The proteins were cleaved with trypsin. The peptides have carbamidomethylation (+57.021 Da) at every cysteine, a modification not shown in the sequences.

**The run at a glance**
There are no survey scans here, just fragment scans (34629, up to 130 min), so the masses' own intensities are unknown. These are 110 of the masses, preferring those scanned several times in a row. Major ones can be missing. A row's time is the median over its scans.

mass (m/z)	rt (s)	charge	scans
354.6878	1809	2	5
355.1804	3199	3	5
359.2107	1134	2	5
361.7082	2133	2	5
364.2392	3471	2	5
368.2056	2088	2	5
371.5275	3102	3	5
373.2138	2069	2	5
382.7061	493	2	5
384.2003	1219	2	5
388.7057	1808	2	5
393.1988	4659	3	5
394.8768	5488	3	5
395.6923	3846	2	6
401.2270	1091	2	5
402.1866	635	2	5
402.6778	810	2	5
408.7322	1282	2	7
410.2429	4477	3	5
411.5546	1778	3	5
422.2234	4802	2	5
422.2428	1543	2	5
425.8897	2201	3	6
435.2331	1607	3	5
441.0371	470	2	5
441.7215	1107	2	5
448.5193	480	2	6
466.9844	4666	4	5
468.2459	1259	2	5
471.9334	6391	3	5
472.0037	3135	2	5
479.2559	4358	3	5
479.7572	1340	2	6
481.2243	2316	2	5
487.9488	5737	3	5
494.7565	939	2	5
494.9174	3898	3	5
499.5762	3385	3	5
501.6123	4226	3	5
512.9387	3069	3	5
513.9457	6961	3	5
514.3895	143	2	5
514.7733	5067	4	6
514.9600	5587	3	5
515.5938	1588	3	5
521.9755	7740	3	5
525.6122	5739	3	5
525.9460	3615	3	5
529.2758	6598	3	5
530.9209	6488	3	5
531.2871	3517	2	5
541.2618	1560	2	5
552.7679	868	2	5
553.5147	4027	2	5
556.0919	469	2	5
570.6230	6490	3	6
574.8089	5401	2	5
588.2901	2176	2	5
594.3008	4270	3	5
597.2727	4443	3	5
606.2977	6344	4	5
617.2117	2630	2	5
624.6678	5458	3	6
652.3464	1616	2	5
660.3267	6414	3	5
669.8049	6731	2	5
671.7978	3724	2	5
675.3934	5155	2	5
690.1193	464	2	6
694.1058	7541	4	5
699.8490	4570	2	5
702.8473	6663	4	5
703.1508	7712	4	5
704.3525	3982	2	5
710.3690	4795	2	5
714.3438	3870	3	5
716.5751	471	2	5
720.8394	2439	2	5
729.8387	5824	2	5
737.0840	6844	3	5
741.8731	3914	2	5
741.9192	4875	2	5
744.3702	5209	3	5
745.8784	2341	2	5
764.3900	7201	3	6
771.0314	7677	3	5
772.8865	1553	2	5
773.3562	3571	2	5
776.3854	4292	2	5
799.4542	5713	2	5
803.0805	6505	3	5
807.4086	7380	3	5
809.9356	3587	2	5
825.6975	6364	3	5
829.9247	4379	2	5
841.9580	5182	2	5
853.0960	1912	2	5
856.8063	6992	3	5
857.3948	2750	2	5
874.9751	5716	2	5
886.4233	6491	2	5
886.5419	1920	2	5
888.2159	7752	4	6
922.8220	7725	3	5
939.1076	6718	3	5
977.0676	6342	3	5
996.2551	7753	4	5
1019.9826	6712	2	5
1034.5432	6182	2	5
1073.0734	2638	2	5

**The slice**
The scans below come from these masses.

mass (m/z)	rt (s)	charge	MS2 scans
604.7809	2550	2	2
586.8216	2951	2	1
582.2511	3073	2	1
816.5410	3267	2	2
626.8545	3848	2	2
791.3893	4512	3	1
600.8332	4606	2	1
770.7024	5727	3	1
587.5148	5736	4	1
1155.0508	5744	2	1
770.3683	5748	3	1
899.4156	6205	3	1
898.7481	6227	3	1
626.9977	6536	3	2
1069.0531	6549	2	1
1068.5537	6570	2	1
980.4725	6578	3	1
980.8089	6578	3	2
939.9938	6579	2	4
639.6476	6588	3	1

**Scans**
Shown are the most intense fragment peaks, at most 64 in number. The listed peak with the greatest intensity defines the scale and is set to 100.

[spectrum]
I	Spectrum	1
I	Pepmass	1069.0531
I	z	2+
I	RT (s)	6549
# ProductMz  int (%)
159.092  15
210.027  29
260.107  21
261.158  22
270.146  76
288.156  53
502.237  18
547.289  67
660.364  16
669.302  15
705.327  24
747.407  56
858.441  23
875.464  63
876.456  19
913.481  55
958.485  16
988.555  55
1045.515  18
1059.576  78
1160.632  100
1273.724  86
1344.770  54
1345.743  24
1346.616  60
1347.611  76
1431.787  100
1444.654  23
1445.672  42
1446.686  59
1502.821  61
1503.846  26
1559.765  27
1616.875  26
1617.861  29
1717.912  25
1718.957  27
Leading candidate: SSIMTNASALTALQSLNATNK at M+1
Confidence: 99%
Explained peaks: 261.158 is y(2); 270.146 is b(3)-H2O; 288.156 is b(3); 502.237 is b(5)-H2O; 547.289 is y(5); 660.364 is y(6); 705.327 is b(7); 747.407 is y(7); 858.441 is y(8)-NH3; 875.464 is y(8); 958.485 is b(10)-H2O; 988.555 is y(9); 1059.576 is y(10); 1160.632 is y(11); 1273.724 is y(12); 1344.770 is y(13); 1431.787 is y(14); 1502.821 is y(15); 1616.875 is y(16); 1717.912 is y(17)

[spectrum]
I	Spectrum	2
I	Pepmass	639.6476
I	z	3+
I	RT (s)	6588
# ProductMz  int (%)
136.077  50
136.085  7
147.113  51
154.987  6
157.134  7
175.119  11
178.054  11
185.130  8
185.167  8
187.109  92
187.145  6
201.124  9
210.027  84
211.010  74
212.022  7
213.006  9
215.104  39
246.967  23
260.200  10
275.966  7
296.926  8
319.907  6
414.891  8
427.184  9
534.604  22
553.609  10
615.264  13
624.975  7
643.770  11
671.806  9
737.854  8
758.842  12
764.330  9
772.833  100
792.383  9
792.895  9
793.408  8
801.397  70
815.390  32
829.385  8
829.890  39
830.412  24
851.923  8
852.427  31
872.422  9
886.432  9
Leading candidate: unknown

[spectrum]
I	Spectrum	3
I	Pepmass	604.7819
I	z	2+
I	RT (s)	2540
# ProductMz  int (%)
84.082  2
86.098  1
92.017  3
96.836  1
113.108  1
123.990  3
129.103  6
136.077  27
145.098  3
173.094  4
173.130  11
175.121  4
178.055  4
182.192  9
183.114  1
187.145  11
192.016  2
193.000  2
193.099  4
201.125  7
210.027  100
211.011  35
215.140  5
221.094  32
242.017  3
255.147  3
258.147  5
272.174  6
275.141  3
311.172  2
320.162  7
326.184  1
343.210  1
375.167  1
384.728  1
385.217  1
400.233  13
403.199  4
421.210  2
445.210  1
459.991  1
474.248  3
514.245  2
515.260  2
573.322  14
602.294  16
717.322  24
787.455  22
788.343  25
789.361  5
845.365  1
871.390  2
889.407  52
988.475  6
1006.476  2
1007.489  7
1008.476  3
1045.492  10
Leading candidate: YGVTADSDQPR
Confidence: 99%
Explained peaks: 136.077 is Imm-Y; 145.098 is internal TA-CO; 173.094 is internal TA; 173.130 is internal VT-CO; 175.121 is y(1); 183.114 is internal VT-H2O; 193.099 is a(2); 201.125 is internal VT; 221.094 is b(2); 255.147 is y(2)-NH3; 258.147 is internal GVT; 272.174 is y(2); 320.162 is b(3); 400.233 is y(3); 403.199 is b(4)-H2O; 421.210 is b(4); 445.210 is y(8)++; 514.245 is y(10)-H2O++; 515.260 is y(4); 602.294 is y(5); 717.322 is y(6); 871.390 is y(8)-H2O; 889.407 is y(8); 988.475 is y(9); 1045.492 is y(10)

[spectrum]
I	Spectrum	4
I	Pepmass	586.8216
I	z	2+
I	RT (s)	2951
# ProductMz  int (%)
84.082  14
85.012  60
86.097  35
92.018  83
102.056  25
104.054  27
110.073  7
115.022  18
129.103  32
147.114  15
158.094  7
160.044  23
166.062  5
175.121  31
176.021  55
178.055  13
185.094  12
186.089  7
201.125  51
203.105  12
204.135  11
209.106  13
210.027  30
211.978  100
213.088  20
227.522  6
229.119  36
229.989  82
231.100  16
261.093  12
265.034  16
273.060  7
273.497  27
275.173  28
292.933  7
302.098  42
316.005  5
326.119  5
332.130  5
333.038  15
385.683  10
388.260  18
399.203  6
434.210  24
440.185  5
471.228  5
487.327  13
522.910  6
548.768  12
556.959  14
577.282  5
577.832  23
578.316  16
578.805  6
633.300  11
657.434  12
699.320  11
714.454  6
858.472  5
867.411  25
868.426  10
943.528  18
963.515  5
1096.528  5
Leading candidate: not identified

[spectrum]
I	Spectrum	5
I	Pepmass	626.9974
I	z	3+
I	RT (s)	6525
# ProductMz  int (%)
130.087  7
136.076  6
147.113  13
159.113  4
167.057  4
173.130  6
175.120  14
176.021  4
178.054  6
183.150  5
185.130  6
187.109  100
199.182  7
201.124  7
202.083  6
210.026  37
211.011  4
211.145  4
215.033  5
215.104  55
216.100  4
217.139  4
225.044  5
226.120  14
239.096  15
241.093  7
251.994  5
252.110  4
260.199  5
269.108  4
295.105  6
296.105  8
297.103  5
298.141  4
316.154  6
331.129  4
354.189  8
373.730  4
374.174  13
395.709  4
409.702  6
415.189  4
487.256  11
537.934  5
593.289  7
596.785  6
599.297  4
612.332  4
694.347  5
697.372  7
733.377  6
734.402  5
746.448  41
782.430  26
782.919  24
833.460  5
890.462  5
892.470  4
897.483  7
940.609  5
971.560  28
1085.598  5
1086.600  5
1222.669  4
Leading candidate: DVTPLMHNPQPFEILK
Confidence: 99%
Explained peaks: 130.087 is y(1)-NH3; 147.113 is y(1); 173.130 is internal VT-CO; 183.150 is internal PL-CO; 187.109 is a(2); 201.124 is internal VT; 211.145 is internal PL; 215.104 is b(2); 226.120 is internal PQ; 252.110 is internal HN; 260.199 is y(2); 269.108 is internal MH; 298.141 is b(3)-H2O; 316.154 is b(3); 373.730 is y(6)++; 374.174 is internal PFE; 487.256 is internal PFEI; 593.289 is internal PLMHN; 746.448 is y(6); 782.430 is y(13)++; 971.560 is y(8); 1085.598 is y(9); 1086.600 is y(9) iso1; 1222.669 is y(10)

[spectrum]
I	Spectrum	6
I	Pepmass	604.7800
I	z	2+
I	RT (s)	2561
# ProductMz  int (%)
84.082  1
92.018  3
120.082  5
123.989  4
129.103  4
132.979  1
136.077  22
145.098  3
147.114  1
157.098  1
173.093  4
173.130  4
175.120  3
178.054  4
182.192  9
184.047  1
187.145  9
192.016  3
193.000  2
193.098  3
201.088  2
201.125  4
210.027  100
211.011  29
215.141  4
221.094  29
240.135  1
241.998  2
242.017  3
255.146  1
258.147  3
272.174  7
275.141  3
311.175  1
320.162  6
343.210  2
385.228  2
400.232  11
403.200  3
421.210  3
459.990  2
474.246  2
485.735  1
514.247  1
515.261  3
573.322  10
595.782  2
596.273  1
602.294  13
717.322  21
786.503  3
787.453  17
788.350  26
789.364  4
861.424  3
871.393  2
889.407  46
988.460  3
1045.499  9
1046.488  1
Same precursor as scan 3 and at about the same time. Recurring here: that scan's y(1), y(2), y(3), y(4), y(5), y(6), y(8) and y(10).
Leading candidate: YGVTADSDQPR
Confidence: 99%
Explained peaks: 129.103 is internal GV-CO; 136.077 is Imm-Y; 145.098 is internal TA-CO; 157.098 is internal GV; 173.093 is internal TA; 173.130 is internal VT-CO; 175.120 is y(1); 193.098 is a(2); 201.125 is internal VT; 221.094 is b(2); 240.135 is internal GVT-H2O; 255.146 is y(2)-NH3; 258.147 is internal GVT; 272.174 is y(2); 320.162 is b(3); 400.232 is y(3); 403.200 is b(4)-H2O; 421.210 is b(4); 485.735 is y(9)-H2O++; 514.247 is y(10)-H2O++; 515.261 is y(4); 595.782 is prec-H2O++; 596.273 is prec-NH3++; 602.294 is y(5); 717.322 is y(6); 871.393 is y(8)-H2O; 889.407 is y(8); 1045.499 is y(10)

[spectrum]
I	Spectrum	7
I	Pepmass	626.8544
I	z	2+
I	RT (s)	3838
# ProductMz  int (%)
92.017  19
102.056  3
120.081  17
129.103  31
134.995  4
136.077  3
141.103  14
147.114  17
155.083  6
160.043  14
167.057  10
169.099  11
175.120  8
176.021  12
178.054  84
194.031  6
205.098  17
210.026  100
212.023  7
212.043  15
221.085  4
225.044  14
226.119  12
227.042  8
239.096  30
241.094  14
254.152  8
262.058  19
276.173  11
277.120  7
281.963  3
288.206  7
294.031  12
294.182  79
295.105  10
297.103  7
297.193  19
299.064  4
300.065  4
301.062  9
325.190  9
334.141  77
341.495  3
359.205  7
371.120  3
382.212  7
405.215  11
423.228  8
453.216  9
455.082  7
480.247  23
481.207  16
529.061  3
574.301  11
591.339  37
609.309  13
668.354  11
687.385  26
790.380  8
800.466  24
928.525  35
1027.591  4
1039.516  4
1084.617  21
Leading candidate: APGVQILNTPSR
Confidence: 99%
Explained peaks: 141.103 is a(2); 169.099 is b(2); 175.120 is y(1); 226.119 is b(3); 254.152 is internal PGV; 297.193 is a(4); 325.190 is b(4); 359.205 is y(3); 382.212 is internal PGVQ; 574.301 is y(5); 591.339 is y(11)++; 687.385 is y(6); 800.466 is y(7); 928.525 is y(8); 1027.591 is y(9); 1084.617 is y(10)

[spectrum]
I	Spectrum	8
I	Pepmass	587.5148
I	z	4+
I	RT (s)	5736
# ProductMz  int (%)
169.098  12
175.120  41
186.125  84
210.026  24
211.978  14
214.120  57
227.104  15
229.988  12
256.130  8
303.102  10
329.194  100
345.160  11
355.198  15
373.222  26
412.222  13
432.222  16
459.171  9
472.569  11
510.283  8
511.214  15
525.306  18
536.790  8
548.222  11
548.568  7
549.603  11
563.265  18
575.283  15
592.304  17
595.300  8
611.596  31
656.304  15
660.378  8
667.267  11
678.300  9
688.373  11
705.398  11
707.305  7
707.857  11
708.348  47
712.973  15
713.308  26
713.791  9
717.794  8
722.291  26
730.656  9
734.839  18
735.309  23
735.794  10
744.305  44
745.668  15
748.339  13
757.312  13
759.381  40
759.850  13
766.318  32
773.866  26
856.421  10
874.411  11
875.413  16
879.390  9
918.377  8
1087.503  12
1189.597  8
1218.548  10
Leading candidate: IPSAVGYQPTLSTDMGQMQER plus a calcium ion in place of two protons (+37.947 Da), site not determined
Confidence: 90%
Explained peaks: 175.120 is y(1); 432.222 is y(3); 525.306 is b(6); 563.265 is y(4); 660.378 is a(7); 667.267 is y(11)++; 688.373 is b(7); 717.794 is y(12)++; 748.339 is y(6); 757.312 is y(13)-H2O++; 766.318 is y(13)++; 879.390 is y(7)

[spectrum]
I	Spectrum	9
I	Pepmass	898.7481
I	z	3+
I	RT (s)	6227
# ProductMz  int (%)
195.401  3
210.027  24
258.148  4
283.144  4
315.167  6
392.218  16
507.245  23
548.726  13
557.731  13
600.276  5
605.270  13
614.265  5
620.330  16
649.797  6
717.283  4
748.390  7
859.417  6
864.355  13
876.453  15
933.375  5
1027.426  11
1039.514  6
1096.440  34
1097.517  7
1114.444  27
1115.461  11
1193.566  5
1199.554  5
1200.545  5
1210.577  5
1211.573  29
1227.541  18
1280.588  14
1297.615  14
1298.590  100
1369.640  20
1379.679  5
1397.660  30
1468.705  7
Leading candidate: GDDSRGEFYSIAVSNGYQQIDSGTK
Confidence: 99%
Explained peaks: 258.148 is internal AVS; 392.218 is y(4); 507.245 is y(5); 548.726 is b(10)-H2O++; 557.731 is b(10)++; 605.270 is b(11)-H2O++; 614.265 is b(11)++; 620.330 is y(6); 649.797 is b(12)++; 717.283 is b(7); 748.390 is y(7); 859.417 is y(8)-NH3; 864.355 is b(8); 876.453 is y(8); 1027.426 is b(9); 1039.514 is y(9); 1096.440 is b(10)-H2O; 1114.444 is b(10); 1193.566 is y(11)-NH3; 1210.577 is y(11); 1227.541 is b(11); 1280.588 is y(12)-NH3; 1297.615 is y(12); 1298.590 is b(12); 1397.660 is b(13)

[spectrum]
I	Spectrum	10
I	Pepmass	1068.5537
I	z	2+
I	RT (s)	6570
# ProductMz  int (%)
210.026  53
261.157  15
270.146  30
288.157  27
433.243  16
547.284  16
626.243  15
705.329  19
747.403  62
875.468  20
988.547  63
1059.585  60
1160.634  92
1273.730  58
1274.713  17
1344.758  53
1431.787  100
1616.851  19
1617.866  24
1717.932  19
Leading candidate: SSIMTNASALTALQSLNATNK
Confidence: 99%
Explained peaks: 261.157 is y(2); 270.146 is b(3)-H2O; 288.157 is b(3); 433.243 is y(4); 547.284 is y(5); 705.329 is b(7); 747.403 is y(7); 875.468 is y(8); 988.547 is y(9); 1059.585 is y(10); 1160.634 is y(11); 1344.758 is y(13); 1431.787 is y(14); 1717.932 is y(17)

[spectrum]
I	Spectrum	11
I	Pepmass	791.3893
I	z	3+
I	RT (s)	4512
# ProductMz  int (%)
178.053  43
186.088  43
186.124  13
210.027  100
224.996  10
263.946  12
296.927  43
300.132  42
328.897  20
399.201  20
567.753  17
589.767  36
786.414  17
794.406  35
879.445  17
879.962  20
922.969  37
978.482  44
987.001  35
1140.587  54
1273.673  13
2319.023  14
Leading candidate: NANVQSGEAGGITQHIGAYQVEK at M+1
Confidence: 85%
Explained peaks: 186.088 is b(2); 300.132 is b(3); 399.201 is b(4); 786.414 is y(15)++; 794.406 is y(7); 879.445 is y(17)++; 922.969 is y(18)++; 978.482 is y(19)-NH3++; 987.001 is y(19)++; 1273.673 is y(11)

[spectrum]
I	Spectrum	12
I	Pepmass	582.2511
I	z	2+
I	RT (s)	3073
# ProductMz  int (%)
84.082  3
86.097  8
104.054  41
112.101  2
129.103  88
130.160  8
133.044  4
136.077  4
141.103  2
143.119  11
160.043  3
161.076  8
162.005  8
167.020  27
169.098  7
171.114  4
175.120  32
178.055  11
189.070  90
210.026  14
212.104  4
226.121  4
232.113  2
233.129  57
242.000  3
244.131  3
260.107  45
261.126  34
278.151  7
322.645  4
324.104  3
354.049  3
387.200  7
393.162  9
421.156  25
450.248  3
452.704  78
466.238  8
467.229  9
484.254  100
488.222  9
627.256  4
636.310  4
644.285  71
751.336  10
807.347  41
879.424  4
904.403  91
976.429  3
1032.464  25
Leading candidate: MGAPYCPPDR
Confidence: 99%
Explained peaks: 104.054 is Imm-M; 133.044 is Imm-C(cam); 136.077 is Imm-Y; 141.103 is internal AP-CO; 161.076 is a(2); 169.098 is internal AP; 175.120 is y(1); 189.070 is b(2); 226.121 is internal GAP; 232.113 is a(3); 233.129 is internal PY-CO; 260.107 is b(3); 261.126 is internal PY; 322.645 is y(5)++; 324.104 is internal YC; 387.200 is y(3); 421.156 is internal PYC; 452.704 is y(7)++; 466.238 is y(4)-H2O; 467.229 is y(4)-NH3; 484.254 is y(4); 488.222 is y(8)++; 627.256 is y(5)-NH3; 644.285 is y(5); 807.347 is y(6); 904.403 is y(7); 1032.464 is y(9)

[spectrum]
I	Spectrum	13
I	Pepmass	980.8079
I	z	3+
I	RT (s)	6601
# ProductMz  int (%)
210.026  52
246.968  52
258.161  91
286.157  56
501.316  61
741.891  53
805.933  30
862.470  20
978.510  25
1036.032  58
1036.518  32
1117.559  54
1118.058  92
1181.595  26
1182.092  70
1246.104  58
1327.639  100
Leading candidate: WVYEQYDTMIQGNSLQRPGGDAGVVR at M+1
Confidence: 90%
Explained peaks: 258.161 is a(2); 286.157 is b(2); 501.316 is y(5); 741.891 is y(15)++; 805.933 is y(16)++; 862.470 is y(17)++; 978.510 is y(19)++; 1036.032 is y(20)++; 1117.559 is y(21)++; 1118.058 is y(21)++ iso1; 1181.595 is y(22)++; 1182.092 is y(22)++ iso1; 1246.104 is y(23)++; 1327.639 is y(24)++

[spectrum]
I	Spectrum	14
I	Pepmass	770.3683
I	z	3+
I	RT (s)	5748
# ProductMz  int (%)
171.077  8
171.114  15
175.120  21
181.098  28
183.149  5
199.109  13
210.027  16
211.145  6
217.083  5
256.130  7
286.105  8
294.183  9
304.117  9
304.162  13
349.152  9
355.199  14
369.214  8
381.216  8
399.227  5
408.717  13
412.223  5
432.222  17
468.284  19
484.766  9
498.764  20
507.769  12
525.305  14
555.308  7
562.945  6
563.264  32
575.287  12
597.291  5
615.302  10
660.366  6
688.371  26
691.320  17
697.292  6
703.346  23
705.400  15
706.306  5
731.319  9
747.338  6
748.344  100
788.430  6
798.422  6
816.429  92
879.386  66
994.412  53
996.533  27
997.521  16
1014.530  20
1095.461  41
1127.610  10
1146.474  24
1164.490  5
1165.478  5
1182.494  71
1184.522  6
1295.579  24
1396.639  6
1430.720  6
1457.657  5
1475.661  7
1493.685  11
Against scan 8, this peptide measures about 37.95 Da lighter. Recurring here: that scan's b(6), b(7), y(1), y(3), y(4), y(6) and y(7). Moved by the same mass, divided by the ion's charge: that scan's y(13)++ to 747.338.
Leading candidate: IPSAVGYQPTLSTDMGQMQER
Confidence: 98%
Explained peaks: 171.114 is internal AV; 175.120 is y(1); 181.098 is internal PT-H2O; 183.149 is a(2); 199.109 is internal PT; 211.145 is b(2); 217.083 is internal TD; 256.130 is internal PSA; 286.105 is internal STD-H2O; 304.117 is internal STD; 304.162 is y(2); 349.152 is internal GYQ; 355.199 is internal PSAV; 369.214 is b(4); 399.227 is internal PTLS; 412.223 is internal PSAVG; 432.222 is y(3); 468.284 is b(5); 525.305 is b(6); 563.264 is y(4); 575.287 is internal PSAVGY; 615.302 is internal PTLSTD; 688.371 is b(7); 691.320 is y(5); 731.319 is y(6)-NH3; 747.338 is y(13)++; 748.344 is y(6); 788.430 is a(8); 798.422 is b(8)-H2O; 816.429 is b(8); 879.386 is y(7); 994.412 is y(8); 1014.530 is b(10); 1095.461 is y(9); 1127.610 is b(11); 1164.490 is y(10)-H2O; 1182.494 is y(10); 1295.579 is y(11); 1430.720 is b(14); 1475.661 is y(13)-H2O; 1493.685 is y(13)

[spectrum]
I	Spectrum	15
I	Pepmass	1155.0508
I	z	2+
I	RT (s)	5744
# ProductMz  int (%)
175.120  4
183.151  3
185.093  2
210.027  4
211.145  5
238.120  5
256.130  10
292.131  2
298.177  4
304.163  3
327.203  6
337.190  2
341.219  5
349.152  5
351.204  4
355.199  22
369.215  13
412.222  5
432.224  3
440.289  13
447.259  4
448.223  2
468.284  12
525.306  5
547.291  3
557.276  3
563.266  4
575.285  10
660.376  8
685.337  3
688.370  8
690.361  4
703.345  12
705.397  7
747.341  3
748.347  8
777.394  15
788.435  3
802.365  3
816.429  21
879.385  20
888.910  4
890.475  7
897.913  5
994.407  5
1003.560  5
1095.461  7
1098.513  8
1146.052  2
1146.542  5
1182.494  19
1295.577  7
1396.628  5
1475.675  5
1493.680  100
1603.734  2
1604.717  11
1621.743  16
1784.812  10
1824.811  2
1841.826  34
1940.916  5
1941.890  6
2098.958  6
The same neutral mass as scan 14, at another charge and at about the same time. The peaks in common include that scan's y(6), y(7), y(8), y(9), y(10), y(11), y(13) and y(13)++.
Leading candidate: IPSAVGYQPTLSTDMGQMQER
Confidence: 99%
Explained peaks: 175.120 is y(1); 183.151 is a(2); 185.093 is internal PS; 211.145 is b(2); 238.120 is internal PSA-H2O; 256.130 is internal PSA; 292.131 is internal YQ; 298.177 is b(3); 304.163 is y(2); 341.219 is a(4); 349.152 is internal GYQ; 351.204 is b(4)-H2O; 355.199 is internal PSAV; 369.215 is b(4); 412.222 is internal PSAVG; 432.224 is y(3); 440.289 is a(5); 448.223 is internal VGYQ; 468.284 is b(5); 525.306 is b(6); 563.266 is y(4); 575.285 is internal PSAVGY; 660.376 is a(7); 688.370 is b(7); 747.341 is y(13)++; 748.347 is y(6); 788.435 is a(8); 802.365 is y(14)-H2O++; 816.429 is b(8); 879.385 is y(7); 994.407 is y(8); 1095.461 is y(9); 1098.513 is y(20)++; 1146.052 is prec-H2O++; 1146.542 is prec-NH3++; 1182.494 is y(10); 1295.577 is y(11); 1396.628 is y(12); 1475.675 is y(13)-H2O; 1493.680 is y(13); 1603.734 is y(14)-H2O; 1604.717 is y(14)-NH3; 1621.743 is y(14); 1784.812 is y(15); 1824.811 is y(16)-NH3; 1841.826 is y(16); 2098.958 is y(19)

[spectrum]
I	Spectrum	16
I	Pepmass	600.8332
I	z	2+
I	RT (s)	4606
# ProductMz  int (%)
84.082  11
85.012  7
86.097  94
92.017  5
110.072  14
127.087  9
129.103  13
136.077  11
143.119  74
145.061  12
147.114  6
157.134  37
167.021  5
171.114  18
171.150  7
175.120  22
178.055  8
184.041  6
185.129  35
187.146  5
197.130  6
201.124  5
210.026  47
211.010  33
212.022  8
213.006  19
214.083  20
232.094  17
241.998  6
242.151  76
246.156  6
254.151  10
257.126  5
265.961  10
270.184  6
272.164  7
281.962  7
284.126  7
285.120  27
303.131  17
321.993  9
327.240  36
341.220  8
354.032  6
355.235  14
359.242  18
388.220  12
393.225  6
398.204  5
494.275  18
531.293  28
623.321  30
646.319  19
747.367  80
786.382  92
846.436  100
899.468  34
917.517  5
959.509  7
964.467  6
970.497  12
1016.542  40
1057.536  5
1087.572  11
Leading candidate: LAGIVTDGDLAR
Confidence: 99%
Explained peaks: 86.097 is Imm-L/I; 143.119 is internal GI-CO; 157.134 is a(2); 171.114 is internal GI; 175.120 is y(1); 185.129 is b(2); 201.124 is internal VT; 242.151 is b(3); 246.156 is y(2); 270.184 is internal GIV; 327.240 is a(4); 341.220 is internal AGIV; 355.235 is b(4); 359.242 is y(3); 531.293 is y(5); 646.319 is y(6); 747.367 is y(7); 846.436 is y(8); 1016.542 is y(10); 1087.572 is y(11)
Probable co-eluting peptide: SGSALYETFAR [z=2] - 145.061 is b(2); 232.094 is b(3); 303.131 is b(4); 393.225 is y(3); 494.275 is y(4); 623.321 is y(5); 786.382 is y(6); 899.468 is y(7); 970.497 is y(8); 1057.536 is y(9)

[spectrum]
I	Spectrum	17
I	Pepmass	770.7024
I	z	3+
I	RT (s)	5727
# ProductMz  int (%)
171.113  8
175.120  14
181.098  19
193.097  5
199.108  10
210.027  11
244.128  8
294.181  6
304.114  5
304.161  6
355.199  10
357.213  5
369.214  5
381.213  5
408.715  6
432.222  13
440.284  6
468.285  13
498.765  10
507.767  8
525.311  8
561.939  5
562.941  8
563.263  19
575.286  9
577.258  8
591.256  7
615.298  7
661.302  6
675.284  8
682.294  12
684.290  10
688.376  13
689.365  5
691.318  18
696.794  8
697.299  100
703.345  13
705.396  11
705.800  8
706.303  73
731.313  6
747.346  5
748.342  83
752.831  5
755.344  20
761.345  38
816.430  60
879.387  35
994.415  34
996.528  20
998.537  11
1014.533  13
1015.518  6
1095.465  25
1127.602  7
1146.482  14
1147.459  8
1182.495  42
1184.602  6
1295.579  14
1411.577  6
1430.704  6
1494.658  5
Leading candidate: IPSAVGYQPTLSTDMGQMQER at M+1
Confidence: 99%
Explained peaks: 171.113 is internal AV; 175.120 is y(1); 181.098 is internal PT-H2O; 199.108 is internal PT; 304.114 is internal STD; 304.161 is y(2); 355.199 is internal PSAV; 369.214 is b(4); 432.222 is y(3); 468.285 is b(5); 525.311 is b(6); 563.263 is y(4); 575.286 is internal PSAVGY; 615.298 is internal PTLSTD; 688.376 is b(7); 691.318 is y(5); 731.313 is y(6)-NH3; 747.346 is y(13)++; 748.342 is y(6); 816.430 is b(8); 879.387 is y(7); 994.415 is y(8); 996.528 is b(10)-H2O; 1014.533 is b(10); 1095.465 is y(9); 1127.602 is b(11); 1182.495 is y(10); 1295.579 is y(11); 1430.704 is b(14)

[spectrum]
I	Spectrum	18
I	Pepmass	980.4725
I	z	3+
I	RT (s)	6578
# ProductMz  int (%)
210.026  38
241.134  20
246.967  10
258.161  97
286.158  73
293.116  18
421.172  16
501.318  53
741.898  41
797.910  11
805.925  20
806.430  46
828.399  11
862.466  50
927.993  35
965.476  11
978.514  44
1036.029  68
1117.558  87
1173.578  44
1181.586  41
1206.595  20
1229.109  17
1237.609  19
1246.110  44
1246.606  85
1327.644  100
Leading candidate: WVYEQYDTMIQGNSLQRPGGDAGVVR
Confidence: 90%
Explained peaks: 258.161 is a(2); 286.158 is b(2); 293.116 is internal YE; 421.172 is internal YEQ; 501.318 is y(5); 741.898 is y(15)++; 805.925 is y(16)++; 862.466 is y(17)++; 927.993 is y(18)++; 978.514 is y(19)++; 1036.029 is y(20)++; 1117.558 is y(21)++; 1181.586 is y(22)++; 1237.609 is y(23)-NH3++; 1246.110 is y(23)++; 1246.606 is y(23)++ iso1; 1327.644 is y(24)++

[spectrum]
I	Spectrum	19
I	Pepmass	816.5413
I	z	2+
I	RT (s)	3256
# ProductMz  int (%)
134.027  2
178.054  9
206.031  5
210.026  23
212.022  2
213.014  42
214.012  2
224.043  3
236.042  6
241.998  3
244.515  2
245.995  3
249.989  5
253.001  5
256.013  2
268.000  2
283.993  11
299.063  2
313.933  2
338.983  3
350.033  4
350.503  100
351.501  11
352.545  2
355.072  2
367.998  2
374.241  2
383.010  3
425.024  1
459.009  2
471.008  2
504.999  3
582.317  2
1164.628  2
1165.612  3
Leading candidate: unknown

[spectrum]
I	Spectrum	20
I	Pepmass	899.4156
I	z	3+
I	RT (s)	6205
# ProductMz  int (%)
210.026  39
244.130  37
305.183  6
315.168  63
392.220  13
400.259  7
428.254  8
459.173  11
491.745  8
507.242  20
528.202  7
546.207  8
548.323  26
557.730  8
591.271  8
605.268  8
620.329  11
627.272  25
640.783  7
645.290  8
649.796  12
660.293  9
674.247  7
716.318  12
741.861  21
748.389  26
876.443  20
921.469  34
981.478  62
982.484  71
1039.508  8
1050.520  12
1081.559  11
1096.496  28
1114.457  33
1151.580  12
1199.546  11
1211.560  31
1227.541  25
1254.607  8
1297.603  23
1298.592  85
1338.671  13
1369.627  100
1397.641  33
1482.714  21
Leading candidate: GDDSRGEFYSIAVSNGYQQIDSGTK at M+2
Confidence: 85%
Explained peaks: 305.183 is y(3); 392.220 is y(4); 507.242 is y(5); 557.730 is b(10)++; 605.268 is b(11)-H2O++; 620.329 is y(6); 640.783 is b(12)-H2O++; 649.796 is b(12)++; 748.389 is y(7); 876.443 is y(8); 1039.508 is y(9); 1114.457 is b(10); 1151.580 is y(21)-H2O++; 1199.546 is a(11); 1227.541 is b(11); 1297.603 is y(12); 1298.592 is b(12); 1397.641 is b(13)

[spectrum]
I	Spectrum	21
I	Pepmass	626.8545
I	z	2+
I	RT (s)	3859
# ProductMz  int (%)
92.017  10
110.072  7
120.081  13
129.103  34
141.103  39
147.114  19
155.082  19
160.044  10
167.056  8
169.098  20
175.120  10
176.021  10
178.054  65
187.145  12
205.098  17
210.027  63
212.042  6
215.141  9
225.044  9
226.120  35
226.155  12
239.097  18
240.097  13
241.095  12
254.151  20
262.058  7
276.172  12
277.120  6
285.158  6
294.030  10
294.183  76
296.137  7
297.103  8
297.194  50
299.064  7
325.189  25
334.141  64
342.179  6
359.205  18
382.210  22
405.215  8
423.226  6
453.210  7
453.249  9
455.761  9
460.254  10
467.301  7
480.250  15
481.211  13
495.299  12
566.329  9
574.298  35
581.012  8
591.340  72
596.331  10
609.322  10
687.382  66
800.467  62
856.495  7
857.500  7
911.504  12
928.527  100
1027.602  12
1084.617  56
The same precursor as scan 7 and at about the same time. Shared peaks include scan 7's y(3), y(5), y(6), y(7), y(8), y(9), y(10) and y(11)++.
Leading candidate: APGVQILNTPSR
Confidence: 99%
Explained peaks: 141.103 is a(2); 155.082 is internal PG; 169.098 is b(2); 175.120 is y(1); 226.120 is b(3); 254.151 is internal PGV; 285.158 is internal GVQ; 297.194 is a(4); 325.189 is b(4); 342.179 is y(3)-NH3; 359.205 is y(3); 382.210 is internal PGVQ; 453.249 is b(5); 455.761 is y(8)-H2O++; 460.254 is y(4); 495.299 is internal PGVQI; 566.329 is b(6); 574.298 is y(5); 591.340 is y(11)++; 687.382 is y(6); 800.467 is y(7); 911.504 is y(8)-NH3; 928.527 is y(8); 1027.602 is y(9); 1084.617 is y(10)

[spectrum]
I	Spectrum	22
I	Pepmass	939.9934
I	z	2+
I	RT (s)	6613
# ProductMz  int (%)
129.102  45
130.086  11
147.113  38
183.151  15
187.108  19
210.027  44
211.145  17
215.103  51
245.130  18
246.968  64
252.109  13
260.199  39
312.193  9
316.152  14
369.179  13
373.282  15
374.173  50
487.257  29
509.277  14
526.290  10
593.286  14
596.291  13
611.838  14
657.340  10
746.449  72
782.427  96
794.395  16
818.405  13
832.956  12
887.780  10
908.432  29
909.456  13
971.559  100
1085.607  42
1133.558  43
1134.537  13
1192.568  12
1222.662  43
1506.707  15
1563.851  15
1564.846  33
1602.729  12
The same neutral mass as scan 5, in a different charge state. The peaks in common include that scan's b(3), y(1), y(2), y(6), y(8), y(9), y(10) and y(13)++.
Leading candidate: DVTPLMHNPQPFEILK
Confidence: 99%
Explained peaks: 129.102 is y(1)-H2O; 130.086 is y(1)-NH3; 147.113 is y(1); 183.151 is internal PL-CO; 187.108 is a(2); 211.145 is internal PL; 215.103 is b(2); 245.130 is internal PF; 252.109 is internal HN; 260.199 is y(2); 312.193 is internal TPL; 316.152 is b(3); 373.282 is y(3); 374.173 is internal PFE; 487.257 is internal PFEI; 526.290 is b(5); 593.286 is internal PLMHN; 611.838 is y(10)++; 657.340 is b(6); 746.449 is y(6); 782.427 is y(13)++; 794.395 is b(7); 832.956 is y(14)++; 908.432 is b(8); 971.559 is y(8); 1085.607 is y(9); 1133.558 is b(10); 1222.662 is y(10); 1506.707 is b(13); 1563.851 is y(13)

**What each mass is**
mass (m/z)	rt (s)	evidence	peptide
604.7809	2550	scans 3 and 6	YGVTADSDQPR
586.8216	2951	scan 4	no label
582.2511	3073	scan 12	MGAPYCPPDR
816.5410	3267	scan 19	no label
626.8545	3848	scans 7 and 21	APGVQILNTPSR
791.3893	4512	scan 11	NANVQSGEAGGITQHIGAYQVEK at M+1
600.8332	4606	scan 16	LAGIVTDGDLAR
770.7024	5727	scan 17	IPSAVGYQPTLSTDMGQMQER at M+1
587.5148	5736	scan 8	IPSAVGYQPTLSTDMGQMQER with a calcium ion in place of two protons (+37.947 Da) (unlocalised)
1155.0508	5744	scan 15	IPSAVGYQPTLSTDMGQMQER
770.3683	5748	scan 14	IPSAVGYQPTLSTDMGQMQER
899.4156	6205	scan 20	GDDSRGEFYSIAVSNGYQQIDSGTK at M+2
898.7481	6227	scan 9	GDDSRGEFYSIAVSNGYQQIDSGTK
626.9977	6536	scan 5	DVTPLMHNPQPFEILK
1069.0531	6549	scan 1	SSIMTNASALTALQSLNATNK at M+1
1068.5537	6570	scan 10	SSIMTNASALTALQSLNATNK
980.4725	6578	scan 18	WVYEQYDTMIQGNSLQRPGGDAGVVR
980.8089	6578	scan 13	WVYEQYDTMIQGNSLQRPGGDAGVVR at M+1
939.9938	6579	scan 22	DVTPLMHNPQPFEILK
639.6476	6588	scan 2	no label